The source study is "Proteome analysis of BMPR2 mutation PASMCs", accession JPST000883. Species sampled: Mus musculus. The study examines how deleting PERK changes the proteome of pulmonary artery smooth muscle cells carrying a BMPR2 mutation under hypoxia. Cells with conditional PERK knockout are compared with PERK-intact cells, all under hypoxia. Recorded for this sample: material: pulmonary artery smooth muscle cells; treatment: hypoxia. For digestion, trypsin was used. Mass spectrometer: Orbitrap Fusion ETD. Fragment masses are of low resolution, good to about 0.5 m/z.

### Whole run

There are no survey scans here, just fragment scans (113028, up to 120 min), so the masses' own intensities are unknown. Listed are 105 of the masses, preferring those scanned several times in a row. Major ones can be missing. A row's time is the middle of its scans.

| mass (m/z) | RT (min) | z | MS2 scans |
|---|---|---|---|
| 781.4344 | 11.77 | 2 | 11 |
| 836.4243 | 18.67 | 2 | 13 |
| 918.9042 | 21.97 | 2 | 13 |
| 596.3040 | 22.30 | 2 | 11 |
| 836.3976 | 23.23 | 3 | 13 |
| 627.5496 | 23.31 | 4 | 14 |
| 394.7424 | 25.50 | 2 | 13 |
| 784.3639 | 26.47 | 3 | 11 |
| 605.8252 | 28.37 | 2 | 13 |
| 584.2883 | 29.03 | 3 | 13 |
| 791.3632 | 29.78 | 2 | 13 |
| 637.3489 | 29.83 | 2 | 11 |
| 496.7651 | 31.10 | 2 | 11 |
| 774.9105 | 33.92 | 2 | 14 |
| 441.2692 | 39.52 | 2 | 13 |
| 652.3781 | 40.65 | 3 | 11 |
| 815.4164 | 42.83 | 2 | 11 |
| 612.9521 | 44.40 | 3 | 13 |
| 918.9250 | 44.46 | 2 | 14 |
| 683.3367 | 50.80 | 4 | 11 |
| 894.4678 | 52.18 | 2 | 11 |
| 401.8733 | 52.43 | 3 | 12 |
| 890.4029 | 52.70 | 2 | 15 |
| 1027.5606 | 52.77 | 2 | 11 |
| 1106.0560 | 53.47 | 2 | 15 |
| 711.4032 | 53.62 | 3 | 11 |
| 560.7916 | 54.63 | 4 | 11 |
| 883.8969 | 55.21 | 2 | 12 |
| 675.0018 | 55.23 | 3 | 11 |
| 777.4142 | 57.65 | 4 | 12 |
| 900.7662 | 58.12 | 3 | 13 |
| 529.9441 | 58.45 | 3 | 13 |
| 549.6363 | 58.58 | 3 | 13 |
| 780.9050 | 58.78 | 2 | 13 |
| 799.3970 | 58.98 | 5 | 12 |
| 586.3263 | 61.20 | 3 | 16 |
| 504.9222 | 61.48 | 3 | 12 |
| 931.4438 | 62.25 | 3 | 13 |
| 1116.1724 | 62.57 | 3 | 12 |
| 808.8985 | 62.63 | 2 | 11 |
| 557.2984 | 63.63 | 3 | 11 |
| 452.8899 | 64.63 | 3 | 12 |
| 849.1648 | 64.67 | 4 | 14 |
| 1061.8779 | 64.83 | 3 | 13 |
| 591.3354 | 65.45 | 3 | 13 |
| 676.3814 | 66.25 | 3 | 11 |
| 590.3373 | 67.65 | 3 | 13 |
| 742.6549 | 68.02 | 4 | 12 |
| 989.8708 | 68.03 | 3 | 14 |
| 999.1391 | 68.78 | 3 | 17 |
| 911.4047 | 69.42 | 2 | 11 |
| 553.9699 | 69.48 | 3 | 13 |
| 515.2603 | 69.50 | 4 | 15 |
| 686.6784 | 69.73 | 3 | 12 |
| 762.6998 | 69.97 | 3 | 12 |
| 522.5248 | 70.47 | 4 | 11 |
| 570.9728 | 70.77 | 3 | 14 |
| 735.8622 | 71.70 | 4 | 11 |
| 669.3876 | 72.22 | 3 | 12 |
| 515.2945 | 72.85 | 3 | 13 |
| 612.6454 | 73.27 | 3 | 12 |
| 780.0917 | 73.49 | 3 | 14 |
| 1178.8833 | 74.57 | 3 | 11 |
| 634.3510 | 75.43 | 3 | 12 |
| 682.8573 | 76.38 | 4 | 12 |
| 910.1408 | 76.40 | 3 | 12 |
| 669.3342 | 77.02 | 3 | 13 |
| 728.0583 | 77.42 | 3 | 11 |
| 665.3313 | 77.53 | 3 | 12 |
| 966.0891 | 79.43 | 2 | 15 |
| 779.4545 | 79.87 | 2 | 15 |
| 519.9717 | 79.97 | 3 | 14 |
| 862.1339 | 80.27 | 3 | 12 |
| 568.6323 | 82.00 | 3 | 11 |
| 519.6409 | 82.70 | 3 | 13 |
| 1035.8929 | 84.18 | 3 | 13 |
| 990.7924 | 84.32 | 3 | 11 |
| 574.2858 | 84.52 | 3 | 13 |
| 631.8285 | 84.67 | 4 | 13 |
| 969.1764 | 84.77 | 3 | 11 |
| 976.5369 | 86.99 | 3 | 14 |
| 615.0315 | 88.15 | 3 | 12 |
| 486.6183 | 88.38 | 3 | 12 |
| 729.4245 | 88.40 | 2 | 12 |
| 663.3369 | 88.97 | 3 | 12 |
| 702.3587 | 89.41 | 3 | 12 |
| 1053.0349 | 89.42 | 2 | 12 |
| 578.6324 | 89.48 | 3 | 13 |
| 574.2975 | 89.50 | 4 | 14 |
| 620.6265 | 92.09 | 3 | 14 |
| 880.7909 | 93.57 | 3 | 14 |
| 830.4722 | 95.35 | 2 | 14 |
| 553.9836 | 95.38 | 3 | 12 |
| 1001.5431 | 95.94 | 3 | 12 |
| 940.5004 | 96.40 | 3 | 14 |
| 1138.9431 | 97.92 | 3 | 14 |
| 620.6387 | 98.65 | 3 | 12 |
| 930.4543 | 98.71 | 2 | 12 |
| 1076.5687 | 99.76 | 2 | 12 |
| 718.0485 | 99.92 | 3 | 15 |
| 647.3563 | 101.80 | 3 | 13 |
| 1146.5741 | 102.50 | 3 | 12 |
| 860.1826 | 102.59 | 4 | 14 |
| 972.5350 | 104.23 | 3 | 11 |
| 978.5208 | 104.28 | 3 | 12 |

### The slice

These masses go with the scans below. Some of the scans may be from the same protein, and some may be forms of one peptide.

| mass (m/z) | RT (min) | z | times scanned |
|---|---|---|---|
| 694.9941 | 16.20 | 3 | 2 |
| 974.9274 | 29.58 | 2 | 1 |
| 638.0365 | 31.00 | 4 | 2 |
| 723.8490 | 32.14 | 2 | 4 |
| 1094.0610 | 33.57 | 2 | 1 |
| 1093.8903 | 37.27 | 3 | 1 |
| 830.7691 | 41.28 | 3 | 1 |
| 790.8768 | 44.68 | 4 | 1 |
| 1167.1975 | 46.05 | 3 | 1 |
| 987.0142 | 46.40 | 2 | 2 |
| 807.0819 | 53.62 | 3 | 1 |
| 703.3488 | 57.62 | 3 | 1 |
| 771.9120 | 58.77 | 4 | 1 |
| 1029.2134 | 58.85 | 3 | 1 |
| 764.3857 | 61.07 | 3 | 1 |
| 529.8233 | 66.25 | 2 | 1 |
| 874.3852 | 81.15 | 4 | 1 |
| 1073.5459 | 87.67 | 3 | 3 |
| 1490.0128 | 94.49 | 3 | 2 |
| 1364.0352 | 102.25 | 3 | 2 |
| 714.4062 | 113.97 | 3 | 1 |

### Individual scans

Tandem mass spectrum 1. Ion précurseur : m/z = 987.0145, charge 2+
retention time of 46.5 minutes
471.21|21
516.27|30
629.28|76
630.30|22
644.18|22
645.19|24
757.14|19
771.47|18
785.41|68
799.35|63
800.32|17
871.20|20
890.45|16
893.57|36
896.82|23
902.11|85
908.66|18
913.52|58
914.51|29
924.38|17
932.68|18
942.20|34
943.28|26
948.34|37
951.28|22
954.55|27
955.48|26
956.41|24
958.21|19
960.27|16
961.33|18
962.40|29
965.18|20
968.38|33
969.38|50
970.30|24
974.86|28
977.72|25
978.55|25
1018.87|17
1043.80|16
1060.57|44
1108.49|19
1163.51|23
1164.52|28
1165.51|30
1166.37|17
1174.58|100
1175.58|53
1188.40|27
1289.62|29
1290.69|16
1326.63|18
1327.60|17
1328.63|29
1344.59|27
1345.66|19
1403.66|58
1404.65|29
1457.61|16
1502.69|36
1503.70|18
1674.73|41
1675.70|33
Interpretation: VAKGDVNDNFQGVLQNVR (prob. 0.99)
Assignments: [(516.27, "y4"), (629.28, "y5"), (785.41, "y7"), (913.52, "y8"), (1060.57, "y9"), (1174.58, "y10"), (1289.62, "y11"), (1403.66, "y12"), (1502.69, "y13"), (1674.73, "y15"), (902.11, "y16^2+"), (471.21, "b5"), (799.35, "b8"), (1188.40, "b11"), (1344.59, "b13"), (1457.61, "b14"), (1326.63, "b13-H2O"), (630.30, "y5 iso1"), (800.32, "b8 iso1"), (914.51, "y8 iso1"), (1175.58, "y10 iso1"), (1290.69, "y11 iso1"), (1345.66, "b13 iso1"), (1404.65, "y12 iso1"), (1503.70, "y13 iso1"), (1675.70, "y15 iso1")]

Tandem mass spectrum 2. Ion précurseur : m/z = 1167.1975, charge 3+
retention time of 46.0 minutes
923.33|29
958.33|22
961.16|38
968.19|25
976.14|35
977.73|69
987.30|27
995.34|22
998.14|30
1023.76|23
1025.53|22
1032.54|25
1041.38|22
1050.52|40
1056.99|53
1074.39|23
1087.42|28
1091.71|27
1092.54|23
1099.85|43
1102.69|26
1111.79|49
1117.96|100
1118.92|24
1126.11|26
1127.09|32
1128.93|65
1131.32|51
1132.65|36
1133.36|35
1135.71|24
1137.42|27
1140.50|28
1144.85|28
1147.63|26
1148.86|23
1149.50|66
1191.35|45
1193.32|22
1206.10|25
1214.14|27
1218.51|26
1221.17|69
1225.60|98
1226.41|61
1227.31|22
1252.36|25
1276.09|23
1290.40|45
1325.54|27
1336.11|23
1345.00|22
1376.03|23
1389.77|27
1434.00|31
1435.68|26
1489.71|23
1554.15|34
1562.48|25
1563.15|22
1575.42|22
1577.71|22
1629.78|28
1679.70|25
Interpretation: YSEEANRIEEC(+57.02)EQAERLGAVDESLSEETQK (prob. 0.90)
Assignments: [(1050.52, "y9"), (1140.50, "y20^2+"), (1325.54, "y23^2+"), (1225.60, "b21^2+"), (1290.40, "b22^2+"), (1434.00, "b25^2+"), (1563.15, "b27^2+"), (1032.54, "y9-H2O"), (998.14, "b16^2+ or y26^3+")]

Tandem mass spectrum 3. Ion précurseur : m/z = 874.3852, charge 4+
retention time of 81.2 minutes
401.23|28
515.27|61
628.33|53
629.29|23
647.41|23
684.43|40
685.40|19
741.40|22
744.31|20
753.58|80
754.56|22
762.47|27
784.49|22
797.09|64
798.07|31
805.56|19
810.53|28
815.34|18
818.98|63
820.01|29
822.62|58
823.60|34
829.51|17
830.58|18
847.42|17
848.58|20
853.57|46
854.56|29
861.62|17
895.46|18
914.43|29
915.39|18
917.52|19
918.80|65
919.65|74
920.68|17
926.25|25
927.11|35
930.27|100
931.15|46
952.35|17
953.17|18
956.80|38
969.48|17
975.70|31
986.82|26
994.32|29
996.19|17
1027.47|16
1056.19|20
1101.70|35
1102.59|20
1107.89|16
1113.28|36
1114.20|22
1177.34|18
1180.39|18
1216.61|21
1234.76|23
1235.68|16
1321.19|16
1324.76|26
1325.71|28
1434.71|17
Interpretation: HDDSSDSFC(+57.02)EIDDIQSPDAEYVDLLLNPER (prob. 0.90)
Assignments: [(401.23, "y3"), (515.27, "y4"), (628.33, "y5"), (741.40, "y6"), (969.48, "y8"), (822.62, "y14^2+"), (930.27, "y16^2+"), (986.82, "y17^2+"), (1101.70, "y19^2+"), (744.31, "b7"), (1180.39, "b10"), (647.41, "b11^2+"), (762.47, "b13^2+"), (818.98, "b14^2+"), (926.25, "b16^2+"), (1321.19, "b23^2+"), (917.52, "b16-H2O^2+"), (629.29, "y5 iso1")]

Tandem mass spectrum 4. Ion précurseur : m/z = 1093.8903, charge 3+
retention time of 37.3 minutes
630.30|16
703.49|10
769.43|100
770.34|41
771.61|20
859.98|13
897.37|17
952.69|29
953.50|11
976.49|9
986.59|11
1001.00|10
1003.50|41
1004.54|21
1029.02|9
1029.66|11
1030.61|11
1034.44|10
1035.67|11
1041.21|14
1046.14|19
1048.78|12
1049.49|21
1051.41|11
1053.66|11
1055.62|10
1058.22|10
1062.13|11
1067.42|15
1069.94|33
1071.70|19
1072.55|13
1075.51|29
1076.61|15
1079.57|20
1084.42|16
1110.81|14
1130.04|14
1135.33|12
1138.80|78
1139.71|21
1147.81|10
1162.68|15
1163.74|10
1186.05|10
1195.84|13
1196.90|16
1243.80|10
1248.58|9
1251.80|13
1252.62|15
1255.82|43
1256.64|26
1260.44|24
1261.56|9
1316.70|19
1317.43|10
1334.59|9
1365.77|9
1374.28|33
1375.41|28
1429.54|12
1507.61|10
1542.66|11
Interpretation: KIYQNIQDGSLDLNAAESGVQHKPSAPQGGR selected as M+1 (prob. 0.65); alternatively KIYQNIQDGSLDLDAAESGVQHKPSAPQGGR (prob. 0.25)
The evidence is split between these peptides.
Assignments, assuming the first: [(769.43, "y8"), (897.37, "y9"), (1034.44, "y10"), (1162.68, "y11"), (703.49, "y14^2+"), (952.69, "y19^2+"), (1138.80, "y23^2+"), (1195.84, "y24^2+"), (1316.70, "y26^2+"), (1003.50, "b8"), (1255.82, "b23^2+"), (1260.44, "b11 or y25^2+"), (770.34, "y8 iso1"), (1004.54, "b8 iso1"), (1163.74, "y11 iso1")]

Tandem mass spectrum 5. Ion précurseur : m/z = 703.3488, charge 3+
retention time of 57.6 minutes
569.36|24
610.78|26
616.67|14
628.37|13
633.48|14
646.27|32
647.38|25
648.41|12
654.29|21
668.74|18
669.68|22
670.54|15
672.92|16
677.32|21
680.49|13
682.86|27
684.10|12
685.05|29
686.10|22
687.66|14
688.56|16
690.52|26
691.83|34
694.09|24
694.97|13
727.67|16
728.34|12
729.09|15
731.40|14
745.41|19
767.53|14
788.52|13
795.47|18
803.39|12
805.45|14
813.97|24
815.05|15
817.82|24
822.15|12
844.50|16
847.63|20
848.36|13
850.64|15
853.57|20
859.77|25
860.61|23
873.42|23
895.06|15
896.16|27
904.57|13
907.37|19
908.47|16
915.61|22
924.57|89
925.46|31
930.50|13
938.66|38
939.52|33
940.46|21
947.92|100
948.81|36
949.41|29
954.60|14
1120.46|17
Interpretation: FLEEEAEKMKQVAEEAAR (prob. 0.99)
Assignments: [(646.27, "y6"), (745.41, "y7"), (873.42, "y8"), (795.47, "y14^2+"), (924.57, "y16^2+"), (848.36, "b7"), (767.53, "b13^2+")]

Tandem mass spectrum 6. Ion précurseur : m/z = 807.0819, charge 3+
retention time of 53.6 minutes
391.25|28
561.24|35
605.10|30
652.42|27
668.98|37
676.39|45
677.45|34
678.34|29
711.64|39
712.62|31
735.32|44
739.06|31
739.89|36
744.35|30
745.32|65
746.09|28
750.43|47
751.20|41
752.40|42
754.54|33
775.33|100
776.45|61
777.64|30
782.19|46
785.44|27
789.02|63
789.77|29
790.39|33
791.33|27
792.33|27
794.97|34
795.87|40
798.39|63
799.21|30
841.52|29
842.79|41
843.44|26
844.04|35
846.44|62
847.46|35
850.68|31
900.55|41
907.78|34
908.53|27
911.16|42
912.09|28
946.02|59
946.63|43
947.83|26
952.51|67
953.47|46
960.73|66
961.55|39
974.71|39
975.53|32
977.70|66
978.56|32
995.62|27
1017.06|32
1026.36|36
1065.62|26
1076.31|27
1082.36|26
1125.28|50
Interpretation: AVTGYKDPYSGNTISLFQAMKK (prob. 0.90)
Assignments: [(605.10, "y5"), (752.40, "y6"), (952.51, "y8"), (1065.62, "y9"), (842.79, "y15^2+"), (900.55, "y16^2+"), (1125.28, "y20^2+"), (735.32, "b7"), (995.62, "b9"), (1082.36, "b10"), (785.44, "y14-H2O^2+"), (953.47, "y8 iso1")]

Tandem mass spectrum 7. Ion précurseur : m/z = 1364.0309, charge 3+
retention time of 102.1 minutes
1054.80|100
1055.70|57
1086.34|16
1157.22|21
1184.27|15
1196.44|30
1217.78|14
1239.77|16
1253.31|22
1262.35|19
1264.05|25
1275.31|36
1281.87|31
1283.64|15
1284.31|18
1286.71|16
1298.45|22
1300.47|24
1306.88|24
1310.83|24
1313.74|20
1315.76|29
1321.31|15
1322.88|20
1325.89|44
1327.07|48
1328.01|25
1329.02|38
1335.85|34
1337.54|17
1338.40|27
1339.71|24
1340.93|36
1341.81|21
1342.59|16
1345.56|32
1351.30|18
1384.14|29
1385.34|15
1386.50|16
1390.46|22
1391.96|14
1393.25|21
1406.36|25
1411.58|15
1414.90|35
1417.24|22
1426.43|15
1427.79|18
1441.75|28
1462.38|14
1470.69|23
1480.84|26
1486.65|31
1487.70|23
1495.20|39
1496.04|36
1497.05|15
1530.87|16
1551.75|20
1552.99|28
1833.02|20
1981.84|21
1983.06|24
Interpretation: LQIAAC(+57.02)SNQDPLQGTTGLIPLLGIDVWEHAYYLQ(+0.98)YK (prob. 0.30); alternatively LQIAAC(+57.02)SNQDPLQ(+0.98)GTTGLIPLLGIDVWEHAYYLQYK (prob. 0.25)
Positional isomers that this scan does not fully resolve.
Assignments, assuming the first: [(1086.34, "y8"), (1196.44, "y20^2+"), (1390.46, "y24^2+"), (1495.20, "y26^2+"), (1552.99, "y27^2+"), (1833.02, "y32^2+"), (1981.84, "b19"), (1345.56, "b26^2+"), (1286.71, "b25-H2O^2+")]

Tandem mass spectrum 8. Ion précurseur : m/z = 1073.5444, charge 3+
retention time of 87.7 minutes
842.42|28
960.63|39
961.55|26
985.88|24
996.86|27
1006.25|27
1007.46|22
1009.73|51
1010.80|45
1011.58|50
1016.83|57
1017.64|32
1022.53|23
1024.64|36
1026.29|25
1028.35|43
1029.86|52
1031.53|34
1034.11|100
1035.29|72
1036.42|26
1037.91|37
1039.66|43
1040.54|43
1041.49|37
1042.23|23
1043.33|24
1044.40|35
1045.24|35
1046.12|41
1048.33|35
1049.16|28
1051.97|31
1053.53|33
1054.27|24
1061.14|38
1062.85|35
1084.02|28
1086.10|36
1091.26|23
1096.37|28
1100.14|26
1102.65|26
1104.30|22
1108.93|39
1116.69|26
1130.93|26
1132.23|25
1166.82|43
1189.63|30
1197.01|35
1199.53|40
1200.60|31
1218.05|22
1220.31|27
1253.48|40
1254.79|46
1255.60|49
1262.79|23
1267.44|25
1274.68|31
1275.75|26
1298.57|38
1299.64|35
Interpretation: none found

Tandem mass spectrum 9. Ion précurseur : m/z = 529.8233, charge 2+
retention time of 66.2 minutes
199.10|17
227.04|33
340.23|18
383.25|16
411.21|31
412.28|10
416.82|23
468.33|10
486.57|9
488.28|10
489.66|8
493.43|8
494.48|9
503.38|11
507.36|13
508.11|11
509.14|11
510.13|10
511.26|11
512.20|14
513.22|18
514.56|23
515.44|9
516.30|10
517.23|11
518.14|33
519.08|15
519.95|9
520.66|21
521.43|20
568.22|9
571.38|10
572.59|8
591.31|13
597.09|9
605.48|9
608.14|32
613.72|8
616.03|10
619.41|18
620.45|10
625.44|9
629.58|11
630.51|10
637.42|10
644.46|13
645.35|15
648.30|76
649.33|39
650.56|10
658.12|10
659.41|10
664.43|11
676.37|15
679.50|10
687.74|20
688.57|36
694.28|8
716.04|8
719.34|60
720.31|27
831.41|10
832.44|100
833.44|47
Interpretation: LLLAGCSLLR (prob. 0.99)
Assignments: [(488.28, "y4"), (591.31, "y5"), (648.30, "y6"), (719.34, "y7"), (832.44, "y8"), (416.82, "y8^2+"), (227.04, "b2"), (340.23, "b3"), (411.21, "b4"), (468.33, "b5"), (571.38, "b6"), (199.10, "a2"), (383.25, "a4 or y3-H2O"), (412.28, "b4 iso1"), (649.33, "y6 iso1"), (720.31, "y7 iso1"), (833.44, "y8 iso1")]

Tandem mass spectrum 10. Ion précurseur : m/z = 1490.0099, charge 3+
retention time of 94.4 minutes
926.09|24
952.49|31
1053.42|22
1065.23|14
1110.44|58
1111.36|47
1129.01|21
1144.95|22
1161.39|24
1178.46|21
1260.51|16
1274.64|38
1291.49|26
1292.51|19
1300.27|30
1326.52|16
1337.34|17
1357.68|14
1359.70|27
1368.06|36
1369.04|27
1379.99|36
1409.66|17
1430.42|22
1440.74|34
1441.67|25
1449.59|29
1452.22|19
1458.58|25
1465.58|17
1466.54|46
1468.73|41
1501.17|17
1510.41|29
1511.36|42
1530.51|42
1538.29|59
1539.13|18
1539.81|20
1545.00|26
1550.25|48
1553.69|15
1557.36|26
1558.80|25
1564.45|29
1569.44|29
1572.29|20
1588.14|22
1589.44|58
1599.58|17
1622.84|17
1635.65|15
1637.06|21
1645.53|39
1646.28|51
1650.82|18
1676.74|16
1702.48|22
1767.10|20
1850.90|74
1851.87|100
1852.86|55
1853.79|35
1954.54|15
Interpretation: GLFDEEMNEILTDPSDDTKGFFDPN(+0.98)TEENLTYLQLMER (prob. 0.40); alternatively GLFDEEMNEILTDPSDDTKGFFDPNTEEN(+0.98)LTYLQLMER (prob. 0.15); alternatively GLFDEEMNEILTDPSDDTKGFFDPNTEENLTYLQLMER selected as M+1 (prob. 0.10)
Assignments, assuming the first: [(952.49, "y7"), (1053.42, "y8"), (1409.66, "y11"), (1851.87, "y15"), (1589.44, "y27^2+"), (1645.53, "y28^2+"), (1702.48, "y29^2+"), (1767.10, "y30^2+"), (1065.23, "b9"), (1291.49, "b11"), (1357.68, "b24^2+"), (1465.58, "b26^2+"), (1530.51, "b27^2+"), (1622.84, "y13-NH3"), (1161.39, "b10-NH3"), (1300.27, "b23-H2O^2+"), (1292.51, "b11 iso1"), (1852.86, "y15 iso1")]

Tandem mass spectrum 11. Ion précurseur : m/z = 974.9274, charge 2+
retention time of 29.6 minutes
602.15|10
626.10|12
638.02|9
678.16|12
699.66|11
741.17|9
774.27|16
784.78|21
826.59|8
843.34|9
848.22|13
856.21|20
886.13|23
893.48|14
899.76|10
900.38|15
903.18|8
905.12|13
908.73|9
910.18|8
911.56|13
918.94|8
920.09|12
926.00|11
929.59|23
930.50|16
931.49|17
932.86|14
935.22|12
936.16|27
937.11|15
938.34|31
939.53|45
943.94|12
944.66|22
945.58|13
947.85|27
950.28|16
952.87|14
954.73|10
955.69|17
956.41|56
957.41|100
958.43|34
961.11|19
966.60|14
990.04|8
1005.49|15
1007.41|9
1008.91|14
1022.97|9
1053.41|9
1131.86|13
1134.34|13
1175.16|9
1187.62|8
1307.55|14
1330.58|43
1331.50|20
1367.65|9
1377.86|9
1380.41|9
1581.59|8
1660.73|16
Interpretation: C(+57.02)KNTDPGYNC(+57.02)LPC(+57.02)PPR (prob. 0.90)
Assignments: [(626.10, "y5"), (1330.58, "y11"), (1660.73, "y14"), (602.15, "b5-NH3"), (1331.50, "y11 iso1")]

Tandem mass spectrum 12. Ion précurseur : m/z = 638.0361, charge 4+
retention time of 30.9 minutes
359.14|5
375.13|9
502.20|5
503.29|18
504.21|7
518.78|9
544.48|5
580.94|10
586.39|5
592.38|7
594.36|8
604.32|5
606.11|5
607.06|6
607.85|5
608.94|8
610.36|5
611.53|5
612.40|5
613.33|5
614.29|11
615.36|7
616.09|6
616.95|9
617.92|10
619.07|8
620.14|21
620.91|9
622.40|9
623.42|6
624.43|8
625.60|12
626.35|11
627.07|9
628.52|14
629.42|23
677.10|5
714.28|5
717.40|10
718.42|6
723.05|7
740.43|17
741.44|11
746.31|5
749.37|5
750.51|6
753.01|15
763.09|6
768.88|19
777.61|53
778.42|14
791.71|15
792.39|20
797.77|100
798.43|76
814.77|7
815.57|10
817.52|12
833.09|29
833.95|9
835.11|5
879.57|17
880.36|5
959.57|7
Interpretation: SASYKYSEEANRIEEC(+57.02)EQAER (prob. 0.99)
Assignments: [(375.13, "y3"), (503.29, "y4"), (792.39, "y6"), (717.40, "y11^2+"), (753.01, "y12^2+"), (817.52, "y13^2+"), (768.88, "y18^3+"), (797.77, "y19^3+"), (750.51, "b13^2+"), (879.57, "b15^2+"), (959.57, "b16^2+"), (614.29, "y5-H2O"), (504.21, "y4 iso1")]

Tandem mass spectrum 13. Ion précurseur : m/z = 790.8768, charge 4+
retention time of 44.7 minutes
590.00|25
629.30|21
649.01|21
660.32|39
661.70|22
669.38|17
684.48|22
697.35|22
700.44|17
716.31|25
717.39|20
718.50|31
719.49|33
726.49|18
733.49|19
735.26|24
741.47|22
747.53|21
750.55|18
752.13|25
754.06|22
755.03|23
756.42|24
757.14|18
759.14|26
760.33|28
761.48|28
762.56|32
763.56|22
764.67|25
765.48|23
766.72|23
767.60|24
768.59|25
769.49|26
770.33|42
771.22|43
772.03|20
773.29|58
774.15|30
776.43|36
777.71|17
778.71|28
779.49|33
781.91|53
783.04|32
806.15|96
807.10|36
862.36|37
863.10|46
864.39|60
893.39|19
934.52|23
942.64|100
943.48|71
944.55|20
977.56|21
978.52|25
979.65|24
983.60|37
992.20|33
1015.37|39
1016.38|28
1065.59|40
Interpretation: NVDKNDEAEYVC(+57.02)IAENKAGEQDASIHLK (prob. 0.99)
Assignments: [(770.33, "y14^2+"), (806.15, "y15^2+"), (862.36, "y16^2+"), (942.64, "y17^2+"), (992.20, "y18^2+"), (864.39, "y23^3+"), (1015.37, "b9"), (719.49, "b12^2+"), (1016.38, "b9 iso1")]

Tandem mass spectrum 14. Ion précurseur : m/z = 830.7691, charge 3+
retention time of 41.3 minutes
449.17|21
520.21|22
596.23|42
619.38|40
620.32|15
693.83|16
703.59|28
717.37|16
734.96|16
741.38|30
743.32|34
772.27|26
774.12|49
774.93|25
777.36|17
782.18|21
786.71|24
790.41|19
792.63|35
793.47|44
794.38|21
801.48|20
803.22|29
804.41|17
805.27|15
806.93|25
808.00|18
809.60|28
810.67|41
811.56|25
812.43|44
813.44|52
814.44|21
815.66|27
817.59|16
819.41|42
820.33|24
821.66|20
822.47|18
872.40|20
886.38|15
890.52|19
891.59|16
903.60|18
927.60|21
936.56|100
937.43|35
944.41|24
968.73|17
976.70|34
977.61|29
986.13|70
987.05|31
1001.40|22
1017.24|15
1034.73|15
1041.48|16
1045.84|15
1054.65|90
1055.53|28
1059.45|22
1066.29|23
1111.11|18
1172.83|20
Interpretation: LGVLHVGQKLEEQDEFEKTYK (prob. 0.99)
Assignments: [(944.41, "y7"), (1059.45, "y8"), (936.56, "y15^2+"), (986.13, "y16^2+"), (1054.65, "y17^2+"), (1111.11, "y18^2+"), (741.38, "y18^3+"), (793.47, "y20^3+"), (619.38, "b6"), (774.12, "b14^2+"), (976.70, "b17^2+"), (1172.83, "b20^2+"), (1041.48, "y8-H2O"), (620.32, "b6 iso1")]

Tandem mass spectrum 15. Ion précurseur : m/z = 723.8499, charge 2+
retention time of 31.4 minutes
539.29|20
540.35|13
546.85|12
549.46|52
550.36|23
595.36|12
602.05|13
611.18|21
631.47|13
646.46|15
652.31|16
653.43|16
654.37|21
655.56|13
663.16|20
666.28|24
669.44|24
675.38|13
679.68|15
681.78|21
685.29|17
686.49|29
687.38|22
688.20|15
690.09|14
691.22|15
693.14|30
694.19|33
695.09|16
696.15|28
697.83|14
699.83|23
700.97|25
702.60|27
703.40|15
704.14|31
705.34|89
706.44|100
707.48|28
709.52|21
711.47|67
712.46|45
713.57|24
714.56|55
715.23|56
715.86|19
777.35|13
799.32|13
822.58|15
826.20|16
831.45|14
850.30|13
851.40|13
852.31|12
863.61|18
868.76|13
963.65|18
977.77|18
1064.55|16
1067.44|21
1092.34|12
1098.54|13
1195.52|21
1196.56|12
Interpretation: HNQTNSILFC(+57.02)GR (prob. 0.90)
Assignments: [(539.29, "y4"), (652.31, "y5"), (1067.44, "y9"), (1195.52, "y10"), (595.36, "b5"), (777.35, "b7-H2O"), (715.23, "precursor-H2O^2+"), (1196.56, "y10 iso1")]

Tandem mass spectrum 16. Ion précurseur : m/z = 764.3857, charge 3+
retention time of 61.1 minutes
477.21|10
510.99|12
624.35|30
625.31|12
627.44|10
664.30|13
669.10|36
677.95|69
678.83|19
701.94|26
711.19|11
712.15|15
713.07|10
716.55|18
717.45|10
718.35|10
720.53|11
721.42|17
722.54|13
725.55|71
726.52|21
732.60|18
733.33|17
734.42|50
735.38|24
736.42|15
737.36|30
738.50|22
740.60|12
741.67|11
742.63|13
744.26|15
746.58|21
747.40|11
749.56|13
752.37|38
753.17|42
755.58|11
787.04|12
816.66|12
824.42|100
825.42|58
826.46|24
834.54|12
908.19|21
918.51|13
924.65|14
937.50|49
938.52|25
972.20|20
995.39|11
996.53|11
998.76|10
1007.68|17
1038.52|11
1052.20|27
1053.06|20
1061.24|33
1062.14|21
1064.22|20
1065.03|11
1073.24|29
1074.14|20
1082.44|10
Relative to scan 6, the neutral mass is about 128.09 Da lighter. Recurring here: that scan's b9 and b10. Shifted by that mass, divided by the ion's charge: scan 6's y5 to 477.21 (y4 here), y6 to 624.35 (y5 here), y8 to 824.42 (y7 here), y9 to 937.50 (y8 here), y20^2+ to 1061.24 (y19^2+ here).
Interpretation: AVTGYKDPYSGNTISLFQAMK (prob. 0.99)
Assignments: [(477.21, "y4"), (624.35, "y5"), (737.36, "y6"), (824.42, "y7"), (937.50, "y8"), (1038.52, "y9"), (1061.24, "y19^2+"), (995.39, "b9"), (1082.44, "b10"), (627.44, "b12^2+"), (677.95, "b13^2+"), (734.42, "b14^2+"), (834.54, "b16^2+"), (908.19, "b17^2+"), (972.20, "b18^2+"), (1007.68, "b19^2+"), (1073.24, "b20^2+"), (725.55, "b14-H2O^2+"), (625.31, "y5 iso1"), (825.42, "y7 iso1"), (938.52, "y8 iso1")]

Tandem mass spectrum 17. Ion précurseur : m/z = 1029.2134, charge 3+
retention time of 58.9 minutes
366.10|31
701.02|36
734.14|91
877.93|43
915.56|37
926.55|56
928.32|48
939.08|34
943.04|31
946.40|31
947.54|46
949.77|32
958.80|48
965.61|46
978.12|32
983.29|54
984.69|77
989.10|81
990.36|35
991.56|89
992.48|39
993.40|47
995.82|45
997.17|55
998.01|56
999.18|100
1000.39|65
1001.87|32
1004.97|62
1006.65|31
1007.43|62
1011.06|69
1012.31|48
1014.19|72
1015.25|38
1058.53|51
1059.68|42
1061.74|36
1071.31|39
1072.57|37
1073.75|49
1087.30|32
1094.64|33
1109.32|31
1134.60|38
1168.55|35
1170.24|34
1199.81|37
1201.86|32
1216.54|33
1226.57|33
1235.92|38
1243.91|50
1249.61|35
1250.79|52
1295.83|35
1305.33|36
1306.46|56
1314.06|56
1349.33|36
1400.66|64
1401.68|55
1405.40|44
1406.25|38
Interpretation: LLQLKSEEMQTVQQEQILQETQALQK selected as M+1 (prob. 0.45)
Assignments: [(1058.53, "y9"), (943.04, "y16^2+"), (1007.43, "y17^2+"), (1201.86, "y20^2+"), (1400.66, "b12"), (701.02, "b12^2+"), (1014.19, "b17^2+"), (1134.60, "b19^2+"), (1249.61, "b21^2+"), (1314.06, "b22^2+"), (1349.33, "b23^2+"), (1072.57, "b9 or y18^2+"), (1059.68, "y9 iso1"), (1401.68, "b12 iso1")]

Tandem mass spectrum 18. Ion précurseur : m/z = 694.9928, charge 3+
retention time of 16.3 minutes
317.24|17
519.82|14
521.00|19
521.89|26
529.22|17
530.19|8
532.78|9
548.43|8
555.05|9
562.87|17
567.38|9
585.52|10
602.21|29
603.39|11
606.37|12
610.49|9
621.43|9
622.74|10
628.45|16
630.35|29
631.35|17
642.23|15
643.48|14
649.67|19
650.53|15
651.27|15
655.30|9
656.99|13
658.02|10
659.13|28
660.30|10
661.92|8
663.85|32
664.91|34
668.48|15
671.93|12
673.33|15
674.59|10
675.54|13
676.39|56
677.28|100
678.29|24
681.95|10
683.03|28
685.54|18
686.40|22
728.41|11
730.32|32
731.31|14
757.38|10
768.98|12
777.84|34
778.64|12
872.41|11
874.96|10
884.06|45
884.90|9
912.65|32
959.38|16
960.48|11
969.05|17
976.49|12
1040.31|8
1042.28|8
Interpretation: RDC(+57.02)AVKPC(+57.02)HSDEVPDGIK (prob. 0.99)
Assignments: [(317.24, "y3"), (529.22, "y5"), (757.38, "y7"), (872.41, "y8"), (959.38, "y9"), (677.28, "y12^2+"), (602.21, "b5"), (730.32, "b6"), (562.87, "b9^2+"), (606.37, "b10^2+"), (663.85, "b11^2+"), (728.41, "b12^2+"), (777.84, "b13^2+"), (884.06, "b15^2+"), (912.65, "b16^2+"), (969.05, "b17^2+"), (603.39, "b5 iso1"), (731.31, "b6 iso1"), (960.48, "y9 iso1")]

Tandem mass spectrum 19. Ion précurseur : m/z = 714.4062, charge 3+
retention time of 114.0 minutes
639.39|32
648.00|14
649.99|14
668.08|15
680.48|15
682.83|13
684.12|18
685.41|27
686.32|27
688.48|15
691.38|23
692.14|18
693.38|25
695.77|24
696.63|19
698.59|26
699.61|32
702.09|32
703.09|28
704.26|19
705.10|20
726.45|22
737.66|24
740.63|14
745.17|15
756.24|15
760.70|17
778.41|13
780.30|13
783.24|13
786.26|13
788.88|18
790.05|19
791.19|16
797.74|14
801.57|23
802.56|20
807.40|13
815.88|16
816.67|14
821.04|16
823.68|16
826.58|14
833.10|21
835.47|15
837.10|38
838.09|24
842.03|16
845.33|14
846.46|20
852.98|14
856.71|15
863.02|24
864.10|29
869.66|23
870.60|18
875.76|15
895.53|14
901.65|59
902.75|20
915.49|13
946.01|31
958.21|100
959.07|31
Interpretation: LLLEAQAATGFLLDPVKGER (prob. 0.35)
Assignments: [(685.41, "y6"), (702.09, "y13^2+"), (737.66, "y14^2+"), (801.57, "y15^2+"), (837.10, "y16^2+"), (901.65, "y17^2+"), (958.21, "y18^2+"), (639.39, "y18^3+")]

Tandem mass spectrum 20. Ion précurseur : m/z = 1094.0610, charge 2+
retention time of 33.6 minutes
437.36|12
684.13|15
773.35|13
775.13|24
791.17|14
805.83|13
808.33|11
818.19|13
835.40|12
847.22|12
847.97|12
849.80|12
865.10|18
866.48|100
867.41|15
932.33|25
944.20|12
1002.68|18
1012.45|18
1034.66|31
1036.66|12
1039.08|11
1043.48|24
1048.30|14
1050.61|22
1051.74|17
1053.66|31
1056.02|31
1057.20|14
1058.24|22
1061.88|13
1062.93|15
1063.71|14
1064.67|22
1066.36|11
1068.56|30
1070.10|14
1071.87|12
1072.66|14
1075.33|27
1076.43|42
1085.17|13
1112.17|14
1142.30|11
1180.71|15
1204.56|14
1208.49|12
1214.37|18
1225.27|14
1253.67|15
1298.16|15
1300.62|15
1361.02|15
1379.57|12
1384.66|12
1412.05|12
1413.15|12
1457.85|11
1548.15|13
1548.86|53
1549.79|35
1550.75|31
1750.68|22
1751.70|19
Interpretation: LAQGHTTVAELTQREDVYR (prob. 0.60)
Assignments: [(437.36, "y3"), (1066.36, "y8"), (1379.57, "y11"), (808.33, "b8"), (1750.68, "b16"), (1204.56, "b12-H2O"), (1085.17, "precursor-H2O^2+"), (1751.70, "b16 iso1")]

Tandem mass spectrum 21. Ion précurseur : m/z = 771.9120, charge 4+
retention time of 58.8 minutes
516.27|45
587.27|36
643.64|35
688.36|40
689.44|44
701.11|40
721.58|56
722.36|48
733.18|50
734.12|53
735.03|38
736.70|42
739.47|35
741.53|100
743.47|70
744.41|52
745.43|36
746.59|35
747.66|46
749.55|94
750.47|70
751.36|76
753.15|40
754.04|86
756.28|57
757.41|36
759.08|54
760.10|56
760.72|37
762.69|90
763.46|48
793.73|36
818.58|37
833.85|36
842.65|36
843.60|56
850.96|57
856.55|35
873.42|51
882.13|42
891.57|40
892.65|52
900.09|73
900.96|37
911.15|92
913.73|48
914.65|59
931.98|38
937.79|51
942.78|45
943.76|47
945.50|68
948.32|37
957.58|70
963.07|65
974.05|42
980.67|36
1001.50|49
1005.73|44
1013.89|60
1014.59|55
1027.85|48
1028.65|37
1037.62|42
Interpretation: LLQLKSEEMQTVQQEQILQETQALQK (prob. 0.90)
Assignments: [(587.27, "y5"), (688.36, "y6"), (945.50, "y8"), (892.65, "y15^2+"), (957.58, "b16^2+")]

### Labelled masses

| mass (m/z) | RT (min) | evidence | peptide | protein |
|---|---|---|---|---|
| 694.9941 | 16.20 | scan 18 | RDC(+57.02)AVKPC(+57.02)HSDEVPDGIK | Ero1a |
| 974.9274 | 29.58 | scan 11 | C(+57.02)KNTDPGYNC(+57.02)LPC(+57.02)PPR | Thbs1 |
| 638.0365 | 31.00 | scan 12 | SASYKYSEEANRIEEC(+57.02)EQAER | Ero1a |
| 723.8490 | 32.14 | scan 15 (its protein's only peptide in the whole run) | HNQTNSILFC(+57.02)GR | Serpinb9b (rests on one peptide) |
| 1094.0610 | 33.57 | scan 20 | LAQGHTTVAELTQREDVYR (uncertain) | Plec, if the peptide is right |
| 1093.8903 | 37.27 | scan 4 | KIYQNIQDGSLDLNAAESGVQHKPSAPQGGR selected as M+1 (uncertain) | Rab14, if the peptide is right |
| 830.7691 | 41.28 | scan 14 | LGVLHVGQKLEEQDEFEKTYK | Sacm1l |
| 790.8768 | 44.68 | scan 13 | NVDKNDEAEYVC(+57.02)IAENKAGEQDASIHLK | Ncam1 |
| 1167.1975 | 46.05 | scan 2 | YSEEANRIEEC(+57.02)EQAERLGAVDESLSEETQK | Ero1a |
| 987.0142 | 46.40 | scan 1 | VAKGDVNDNFQGVLQNVR | Thbs1 |
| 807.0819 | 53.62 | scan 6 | AVTGYKDPYSGNTISLFQAMKK | Plec |
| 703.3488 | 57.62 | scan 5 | FLEEEAEKMKQVAEEAAR | Plec |
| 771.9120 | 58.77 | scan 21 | LLQLKSEEMQTVQQEQILQETQALQK | Plec |
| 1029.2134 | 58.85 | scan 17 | LLQLKSEEMQTVQQEQILQETQALQK selected as M+1 (only a guess) | Plec, if the peptide is right |
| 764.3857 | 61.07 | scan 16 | AVTGYKDPYSGNTISLFQAMK | Plec |
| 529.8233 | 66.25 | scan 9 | LLLAGCSLLR | Tmem176a |
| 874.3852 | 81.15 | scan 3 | HDDSSDSFC(+57.02)EIDDIQSPDAEYVDLLLNPER | Ero1a |
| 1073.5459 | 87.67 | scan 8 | unknown | - |
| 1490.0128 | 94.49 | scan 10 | GLFDEEMNEILTDPSDDTKGFFDPN(+0.98)TEENLTYLQLMER (only a guess) | Plec, if the peptide is right |
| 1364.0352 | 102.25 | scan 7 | LQIAAC(+57.02)SNQDPLQGTTGLIPLLGIDVWEHAYYLQ(+0.98)YK (only a guess) | Sod2, if the peptide is right |
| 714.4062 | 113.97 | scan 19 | LLLEAQAATGFLLDPVKGER (only a guess) | Plec, if the peptide is right |

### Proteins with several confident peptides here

- Scans 1 and 11: 2 peptides of Thrombospondin-1 (Thbs1, P35441). These scans cover residues 199-216 and 608-623 of its 1170 residues.
- Scans 2, 3, 12 and 18: 4 peptides of ERO1-like protein alpha (Ero1a, Q8R180). These scans cover residues 97-149 and 157-186 of its 464 residues.
- Scans 5, 6, 16 and 21: 4 peptides of Plectin (Plec, Q9QXS1). These scans cover residues 2410-2427, 2613-2638 and 3576-3597 of its 4691 residues. Scans 10, 17, 19 and 20 may belong here too.